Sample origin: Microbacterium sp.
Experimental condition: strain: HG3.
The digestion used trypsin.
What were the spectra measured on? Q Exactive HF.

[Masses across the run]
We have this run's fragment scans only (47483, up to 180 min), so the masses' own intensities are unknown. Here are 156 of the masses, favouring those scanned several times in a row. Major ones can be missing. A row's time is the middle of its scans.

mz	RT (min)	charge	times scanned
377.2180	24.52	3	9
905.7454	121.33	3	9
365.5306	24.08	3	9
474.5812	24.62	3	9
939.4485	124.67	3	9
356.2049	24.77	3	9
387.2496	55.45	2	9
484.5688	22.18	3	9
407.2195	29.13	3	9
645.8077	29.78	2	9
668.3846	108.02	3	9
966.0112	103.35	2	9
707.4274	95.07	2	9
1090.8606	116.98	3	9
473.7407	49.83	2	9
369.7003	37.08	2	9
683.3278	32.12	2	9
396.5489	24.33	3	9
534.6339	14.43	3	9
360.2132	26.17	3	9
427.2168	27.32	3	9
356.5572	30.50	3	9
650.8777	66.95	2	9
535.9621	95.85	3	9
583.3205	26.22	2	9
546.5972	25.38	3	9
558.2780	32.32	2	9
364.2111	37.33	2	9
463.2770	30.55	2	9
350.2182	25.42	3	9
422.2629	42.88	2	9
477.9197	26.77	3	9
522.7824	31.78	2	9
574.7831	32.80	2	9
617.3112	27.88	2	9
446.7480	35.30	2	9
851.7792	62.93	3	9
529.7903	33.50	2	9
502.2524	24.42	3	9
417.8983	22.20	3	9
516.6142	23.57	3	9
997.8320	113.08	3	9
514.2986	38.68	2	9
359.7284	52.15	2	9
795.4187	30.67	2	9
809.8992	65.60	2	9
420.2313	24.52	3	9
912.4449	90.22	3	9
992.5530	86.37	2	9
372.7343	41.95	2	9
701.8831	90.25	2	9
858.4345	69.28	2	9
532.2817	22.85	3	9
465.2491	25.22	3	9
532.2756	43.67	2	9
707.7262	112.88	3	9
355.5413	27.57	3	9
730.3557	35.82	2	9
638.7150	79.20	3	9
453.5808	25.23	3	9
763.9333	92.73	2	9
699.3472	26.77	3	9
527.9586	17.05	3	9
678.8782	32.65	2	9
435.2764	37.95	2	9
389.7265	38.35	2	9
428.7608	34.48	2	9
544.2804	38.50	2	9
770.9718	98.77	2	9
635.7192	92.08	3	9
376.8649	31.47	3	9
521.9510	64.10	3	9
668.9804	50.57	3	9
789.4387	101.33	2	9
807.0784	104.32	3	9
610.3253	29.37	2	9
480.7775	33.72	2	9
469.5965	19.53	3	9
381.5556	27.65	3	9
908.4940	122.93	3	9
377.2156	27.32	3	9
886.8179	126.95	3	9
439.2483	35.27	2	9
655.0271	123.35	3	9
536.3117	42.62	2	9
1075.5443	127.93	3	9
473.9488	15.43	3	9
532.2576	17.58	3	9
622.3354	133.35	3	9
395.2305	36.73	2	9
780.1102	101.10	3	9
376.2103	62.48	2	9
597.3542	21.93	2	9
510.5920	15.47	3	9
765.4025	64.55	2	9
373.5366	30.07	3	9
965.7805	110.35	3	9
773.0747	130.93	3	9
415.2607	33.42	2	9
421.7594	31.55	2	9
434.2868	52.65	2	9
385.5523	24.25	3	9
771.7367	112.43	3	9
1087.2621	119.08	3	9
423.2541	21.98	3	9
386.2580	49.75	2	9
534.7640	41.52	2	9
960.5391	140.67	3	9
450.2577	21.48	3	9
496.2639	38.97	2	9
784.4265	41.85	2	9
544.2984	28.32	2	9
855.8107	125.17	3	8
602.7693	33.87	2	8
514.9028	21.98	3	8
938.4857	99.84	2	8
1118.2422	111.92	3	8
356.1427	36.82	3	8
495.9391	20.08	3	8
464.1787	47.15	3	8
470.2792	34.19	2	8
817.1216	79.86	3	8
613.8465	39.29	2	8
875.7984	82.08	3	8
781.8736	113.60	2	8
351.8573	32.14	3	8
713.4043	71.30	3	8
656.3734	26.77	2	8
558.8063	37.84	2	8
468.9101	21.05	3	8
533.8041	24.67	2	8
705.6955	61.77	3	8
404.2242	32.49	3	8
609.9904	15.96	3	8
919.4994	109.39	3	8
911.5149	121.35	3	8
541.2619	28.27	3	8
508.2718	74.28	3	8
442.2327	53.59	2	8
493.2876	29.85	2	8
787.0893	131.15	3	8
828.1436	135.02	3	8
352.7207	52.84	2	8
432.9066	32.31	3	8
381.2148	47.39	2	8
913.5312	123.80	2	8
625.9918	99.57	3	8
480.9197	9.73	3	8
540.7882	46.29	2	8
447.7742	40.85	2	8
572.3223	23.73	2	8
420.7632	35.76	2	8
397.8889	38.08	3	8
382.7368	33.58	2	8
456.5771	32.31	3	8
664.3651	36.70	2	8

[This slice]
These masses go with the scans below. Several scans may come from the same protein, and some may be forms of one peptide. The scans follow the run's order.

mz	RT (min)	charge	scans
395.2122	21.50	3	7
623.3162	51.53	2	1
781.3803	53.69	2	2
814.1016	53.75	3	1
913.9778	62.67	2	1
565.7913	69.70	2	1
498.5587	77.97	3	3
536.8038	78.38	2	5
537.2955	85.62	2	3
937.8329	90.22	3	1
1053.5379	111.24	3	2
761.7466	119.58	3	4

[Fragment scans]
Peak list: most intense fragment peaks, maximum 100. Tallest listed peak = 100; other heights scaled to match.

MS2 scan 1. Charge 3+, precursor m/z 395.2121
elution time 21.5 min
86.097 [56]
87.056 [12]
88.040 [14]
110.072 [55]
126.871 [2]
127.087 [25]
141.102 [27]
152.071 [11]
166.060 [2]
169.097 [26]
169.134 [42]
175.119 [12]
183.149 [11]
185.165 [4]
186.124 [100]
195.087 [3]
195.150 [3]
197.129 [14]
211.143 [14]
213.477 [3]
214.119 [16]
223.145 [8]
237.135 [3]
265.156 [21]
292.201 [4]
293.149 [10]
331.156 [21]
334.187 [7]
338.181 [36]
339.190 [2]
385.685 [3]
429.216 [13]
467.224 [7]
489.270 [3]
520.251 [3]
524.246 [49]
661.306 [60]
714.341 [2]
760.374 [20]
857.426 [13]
Possible peptides:
#1 NVLPVHGEYR, confident, 99%
Source protein: Ribonuclease J (NMQ05_10300, A0ACD4B1R2, Microbacterium maritypicum)
Peaks accounted for:
  86.10 immonium L/I
  87.06 a1
  110.07 immonium H
  169.13 int(PV-CO)
  175.12 y1
  183.15 int(LP-CO)
  186.12 a2
  195.09 int(HG)
  197.13 int(PV)
  211.14 int(LP)
  214.12 b2
  237.14 int(VH)
  331.16 y5^2
  334.19 int(PVH)
  338.18 y2
  429.22 y7^2
  467.22 y3
  520.25 int(PVHGE)
  524.25 y4
  661.31 y5
  760.37 y6
  857.43 y7

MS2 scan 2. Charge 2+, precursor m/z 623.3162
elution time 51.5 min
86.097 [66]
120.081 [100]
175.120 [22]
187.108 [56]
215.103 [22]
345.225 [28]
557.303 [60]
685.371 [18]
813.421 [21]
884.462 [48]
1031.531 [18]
Possible peptides:
#1 DVFAQQPDLGR, confident, 99%
Peaks accounted for:
  86.10 immonium L/I
  120.08 immonium F
  175.12 y1
  187.11 a2
  215.10 b2
  345.23 y3
  557.30 y5
  685.37 y6
  813.42 y7
  884.46 y8
  1031.53 y9

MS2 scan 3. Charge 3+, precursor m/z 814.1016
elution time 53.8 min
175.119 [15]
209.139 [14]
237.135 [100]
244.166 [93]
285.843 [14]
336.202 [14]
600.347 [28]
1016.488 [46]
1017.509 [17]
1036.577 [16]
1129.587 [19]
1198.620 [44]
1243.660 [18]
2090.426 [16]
Possible peptides:
#1 VHVSGHAAAGELIYC(cam)YNILKPK, leaning, 65%
#2 VHVSGHAAAGELLYC(cam)YNILKPK, doubtful, 20%
I/L variants: identical fragment masses.
Source protein: Ribonuclease J (NMQ05_10300, A0ACD4B1R2, Microbacterium maritypicum)
Peaks accounted for, assuming the first:
  209.14 a2
  237.14 b2
  244.17 y2
  336.20 b3
  1016.49 b11
  1129.59 b12
  1198.62 y9

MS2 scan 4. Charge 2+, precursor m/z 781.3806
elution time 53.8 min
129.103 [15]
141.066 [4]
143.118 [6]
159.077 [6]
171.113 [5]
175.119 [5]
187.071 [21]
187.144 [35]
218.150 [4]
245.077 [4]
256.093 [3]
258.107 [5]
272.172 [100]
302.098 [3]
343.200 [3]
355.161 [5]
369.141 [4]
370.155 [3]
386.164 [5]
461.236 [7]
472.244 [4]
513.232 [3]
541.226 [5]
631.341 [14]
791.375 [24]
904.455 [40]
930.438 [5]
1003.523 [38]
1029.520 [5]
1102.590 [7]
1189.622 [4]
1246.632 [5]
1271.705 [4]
Possible peptides:
#1 ADEGSVVIC(cam)GIDQAK, confident, 99%
Peaks accounted for:
  129.10 y1-H2O
  143.12 int(GI-CO)
  159.08 a2
  171.11 int(GI)
  187.07 b2
  218.15 y2
  245.08 int(DE)
  302.10 int(DEG)
  343.20 int(GSVV)
  461.24 y4
  541.23 b6-H2O
  631.34 y6
  791.38 y7
  904.46 y8
  1003.52 y9
  1102.59 y10
  1189.62 y11

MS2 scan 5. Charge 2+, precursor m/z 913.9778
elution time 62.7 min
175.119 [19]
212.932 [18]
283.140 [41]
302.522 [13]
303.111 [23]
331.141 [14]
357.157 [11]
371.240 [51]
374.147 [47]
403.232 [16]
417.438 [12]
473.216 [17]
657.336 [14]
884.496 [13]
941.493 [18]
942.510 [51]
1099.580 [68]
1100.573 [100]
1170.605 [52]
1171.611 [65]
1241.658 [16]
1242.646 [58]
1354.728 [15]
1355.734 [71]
Possible peptides:
#1 AAC(cam)AVLAAGTGPVAVDVER, confident, 99%
Source protein: HRDC domain-containing protein (PWF71_07785, A0AAJ5VE20, Microbacterium maritypicum)
Peaks accounted for:
  175.12 y1
  303.11 b3
  331.14 int(C(cam)AV)
  374.15 b4
  403.23 y3
  473.22 b5
  657.34 b7
  941.49 y9
  1099.58 y11
  1170.61 y12
  1171.61 y12 M+1
  1241.66 y13
  1354.73 y14

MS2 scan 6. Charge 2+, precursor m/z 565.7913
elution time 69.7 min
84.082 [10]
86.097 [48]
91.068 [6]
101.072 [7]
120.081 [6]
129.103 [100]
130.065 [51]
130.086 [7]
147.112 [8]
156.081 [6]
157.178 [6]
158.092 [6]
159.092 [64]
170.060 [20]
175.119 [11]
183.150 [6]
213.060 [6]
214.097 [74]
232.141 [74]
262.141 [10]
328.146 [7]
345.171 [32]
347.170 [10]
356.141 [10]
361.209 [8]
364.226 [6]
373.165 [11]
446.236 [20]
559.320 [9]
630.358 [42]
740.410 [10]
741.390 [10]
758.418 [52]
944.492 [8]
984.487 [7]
Possible peptides:
#1 WWQAIVDGR, confident, 99%
Source protein: HRDC domain-containing protein (PWF71_07785, A0AAJ5VE20, Microbacterium maritypicum)
Peaks accounted for:
  86.10 immonium L/I
  101.07 immonium Q
  158.09 y1-NH3
  159.09 immonium W
  175.12 y1
  232.14 y2
  345.17 a2
  347.17 y3
  373.17 b2
  446.24 y4
  559.32 y5
  630.36 y6
  740.41 y7-H2O
  741.39 y7-NH3
  758.42 y7
  944.49 y8

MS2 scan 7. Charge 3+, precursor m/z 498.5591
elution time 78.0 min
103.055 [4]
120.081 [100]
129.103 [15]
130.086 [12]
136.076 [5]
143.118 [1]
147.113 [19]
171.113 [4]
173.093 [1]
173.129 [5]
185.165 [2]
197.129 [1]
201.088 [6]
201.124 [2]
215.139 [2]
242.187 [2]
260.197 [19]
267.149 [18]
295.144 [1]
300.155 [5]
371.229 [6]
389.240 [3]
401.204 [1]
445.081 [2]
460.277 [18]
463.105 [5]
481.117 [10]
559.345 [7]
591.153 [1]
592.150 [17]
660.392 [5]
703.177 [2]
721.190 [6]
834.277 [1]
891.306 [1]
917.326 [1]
Possible peptides: unknown

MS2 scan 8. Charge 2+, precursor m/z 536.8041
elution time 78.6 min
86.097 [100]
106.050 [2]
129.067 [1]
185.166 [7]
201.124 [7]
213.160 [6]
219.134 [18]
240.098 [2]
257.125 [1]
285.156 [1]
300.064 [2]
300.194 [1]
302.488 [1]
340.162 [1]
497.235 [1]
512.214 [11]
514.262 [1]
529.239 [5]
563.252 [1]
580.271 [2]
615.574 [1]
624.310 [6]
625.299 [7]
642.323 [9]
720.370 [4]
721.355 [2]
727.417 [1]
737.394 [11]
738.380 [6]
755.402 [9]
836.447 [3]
Possible peptides:
#1 QQTNGLLVLS, confident, 99%
Peaks accounted for:
  86.10 immonium L/I
  106.05 y1
  185.17 int(LV-CO)
  201.12 y2-H2O
  213.16 int(LV)
  219.13 y2
  240.10 b2-NH3
  257.13 b2
  285.16 int(NGL)
  300.19 y3-H2O
  340.16 b3-H2O
  512.21 b5-NH3
  529.24 b5
  624.31 b6-H2O
  625.30 b6-NH3
  642.32 b6
  727.42 a7
  737.39 b7-H2O
  738.38 b7-NH3
  755.40 b7

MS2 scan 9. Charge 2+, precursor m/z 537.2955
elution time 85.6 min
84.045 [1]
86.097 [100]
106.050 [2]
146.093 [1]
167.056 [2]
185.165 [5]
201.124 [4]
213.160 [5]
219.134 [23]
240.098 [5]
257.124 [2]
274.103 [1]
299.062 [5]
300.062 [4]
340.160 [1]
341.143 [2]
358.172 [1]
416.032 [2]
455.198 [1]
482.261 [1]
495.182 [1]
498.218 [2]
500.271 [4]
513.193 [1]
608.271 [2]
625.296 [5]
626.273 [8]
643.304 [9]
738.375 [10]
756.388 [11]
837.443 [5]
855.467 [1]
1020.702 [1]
Compared with scan 8, this peptide measures about 0.98 Da heavier. Shared peaks include scan 8's b2, y1 and y2. Shifted by that mass: scan 8's b6 to 643.30, b7 to 756.39.
Possible peptides:
#1 QQTN(deam)GLLVLS, fairly confident, 95%
Peaks accounted for:
  84.05 immonium Q-NH3
  86.10 immonium L/I
  106.05 y1
  185.17 int(LV-CO)
  201.12 y2-H2O
  213.16 int(LV)
  219.13 y2
  240.10 b2-NH3
  257.12 b2
  274.10 int(TN(deam)G)
  340.16 b3-H2O
  341.14 b3-NH3
  358.17 b3
  513.19 b5-NH3
  625.30 b6-H2O
  626.27 b6-NH3
  643.30 b6
  738.38 b7-H2O
  756.39 b7
  837.44 b8-H2O

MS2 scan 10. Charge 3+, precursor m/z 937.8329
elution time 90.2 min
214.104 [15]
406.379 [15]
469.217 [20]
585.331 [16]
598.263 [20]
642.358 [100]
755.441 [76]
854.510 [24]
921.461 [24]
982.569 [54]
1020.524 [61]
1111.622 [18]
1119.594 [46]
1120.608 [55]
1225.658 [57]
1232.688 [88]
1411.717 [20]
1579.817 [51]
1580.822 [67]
Possible peptides:
#1 AAPYHPNVAVVIPAWNEGAVIGPAIER, fairly confident, 90%
Peaks accounted for:
  469.22 int(APYH)
  585.33 y5
  598.26 int(PAWNE)
  642.36 y6
  755.44 y7
  854.51 y8
  921.46 b9
  982.57 y10
  1020.52 b10
  1111.62 y11
  1119.59 b11
  1120.61 b11 M+1
  1225.66 y12
  1232.69 b12
  1411.72 y13
  1579.82 y15
  1580.82 y15 M+1

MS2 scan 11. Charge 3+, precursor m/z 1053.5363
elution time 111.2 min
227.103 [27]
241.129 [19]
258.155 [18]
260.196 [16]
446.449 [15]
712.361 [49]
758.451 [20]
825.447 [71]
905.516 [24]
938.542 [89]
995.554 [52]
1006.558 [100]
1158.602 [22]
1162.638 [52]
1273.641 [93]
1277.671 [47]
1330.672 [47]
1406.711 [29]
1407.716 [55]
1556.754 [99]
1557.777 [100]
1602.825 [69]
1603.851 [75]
Possible peptides:
#1 TRPDLEIIGYDGPEPVEDGVTFAENALIK, confident, 99%
Peaks accounted for:
  227.10 int(PE)
  241.13 b2-NH3
  258.16 b2
  260.20 y2
  712.36 b6
  758.45 y7
  825.45 b7
  905.52 y8
  938.54 b8
  995.55 b9
  1006.56 y9
  1158.60 b10
  1162.64 y11
  1273.64 b11
  1277.67 y12
  1330.67 b12
  1406.71 y13
  1556.75 b14
  1602.83 y15

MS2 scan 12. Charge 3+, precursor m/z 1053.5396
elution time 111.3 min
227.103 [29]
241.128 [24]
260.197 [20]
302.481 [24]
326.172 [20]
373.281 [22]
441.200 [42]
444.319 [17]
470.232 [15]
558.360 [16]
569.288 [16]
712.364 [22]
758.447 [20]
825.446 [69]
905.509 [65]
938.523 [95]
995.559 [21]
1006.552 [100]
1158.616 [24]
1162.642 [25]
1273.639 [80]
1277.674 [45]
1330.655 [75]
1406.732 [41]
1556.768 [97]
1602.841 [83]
The same precursor as scan 11 and at about the same time. Recurring here: that scan's y2, y7, y8, y9, y11, y12, y13 and y15.
Possible peptides:
#1 TRPDLEIIGYDGPEPVEDGVTFAENALIK, confident, 99%
Peaks accounted for:
  227.10 int(PE)
  241.13 b2-NH3
  260.20 y2
  326.17 int(PDL)
  373.28 y3
  441.20 int(PVED)
  444.32 y4
  470.23 b4
  558.36 y5
  712.36 b6
  758.45 y7
  825.45 b7
  905.51 y8
  938.52 b8
  995.56 b9
  1006.55 y9
  1158.62 b10
  1162.64 y11
  1273.64 b11
  1277.67 y12
  1330.66 b12
  1406.73 y13
  1556.77 b14
  1602.84 y15

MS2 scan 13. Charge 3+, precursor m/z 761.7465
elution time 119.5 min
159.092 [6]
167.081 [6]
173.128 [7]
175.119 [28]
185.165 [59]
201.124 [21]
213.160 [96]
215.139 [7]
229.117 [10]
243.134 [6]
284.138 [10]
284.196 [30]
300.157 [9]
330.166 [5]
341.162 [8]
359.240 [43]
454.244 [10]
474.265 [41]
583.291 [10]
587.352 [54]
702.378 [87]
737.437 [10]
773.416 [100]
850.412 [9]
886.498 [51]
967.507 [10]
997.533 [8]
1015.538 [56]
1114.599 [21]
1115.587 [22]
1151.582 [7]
Possible peptides:
#1 VLAPWGIETTTVELADIDALR, confident, 99%
Peaks accounted for:
  159.09 immonium W
  173.13 int(TV-CO)
  175.12 y1
  185.17 a2
  201.12 int(TV)
  213.16 b2
  215.14 int(IE-CO)
  229.12 int(VE)
  243.13 int(IE)
  284.14 int(PW)
  284.20 b3
  300.16 int(GIE)
  330.17 int(TVE)
  341.16 int(PWG)
  359.24 y3
  454.24 int(PWGI)
  474.27 y4
  583.29 int(PWGIE)
  587.35 y5
  702.38 y6
  737.44 b7
  773.42 y7
  886.50 y8
  997.53 y9-H2O
  1015.54 y9
  1114.60 y10

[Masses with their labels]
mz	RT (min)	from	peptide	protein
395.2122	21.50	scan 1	NVLPVHGEYR	Ribonuclease J (A0ACD4B1R2)
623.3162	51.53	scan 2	DVFAQQPDLGR	-
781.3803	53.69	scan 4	ADEGSVVIC(cam)GIDQAK	-
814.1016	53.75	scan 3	VHVSGHAAAGELIYC(cam)YNILKPK (I or L uncertain)	Ribonuclease J (A0ACD4B1R2)
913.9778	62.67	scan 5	AAC(cam)AVLAAGTGPVAVDVER	HRDC domain-containing protein (A0AAJ5VE20)
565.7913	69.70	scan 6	WWQAIVDGR	HRDC domain-containing protein (A0AAJ5VE20)
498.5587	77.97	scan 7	unknown	-
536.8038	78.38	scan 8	QQTNGLLVLS	-
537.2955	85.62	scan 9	QQTN(deam)GLLVLS	-
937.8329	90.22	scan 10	AAPYHPNVAVVIPAWNEGAVIGPAIER	-
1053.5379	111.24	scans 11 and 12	TRPDLEIIGYDGPEPVEDGVTFAENALIK	-
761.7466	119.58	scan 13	VLAPWGIETTTVELADIDALR	-

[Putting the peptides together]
- Scans 1 and 3: 2 peptides of Ribonuclease J (NMQ05_10300, A0ACD4B1R2, Microbacterium maritypicum). These scans cover residues 369-400 of its 558 residues.
- Scans 5 and 6: 2 peptides of HRDC domain-containing protein (PWF71_07785, A0AAJ5VE20, Microbacterium maritypicum). These scans cover residues 15-33 and 275-283 of its 397 residues.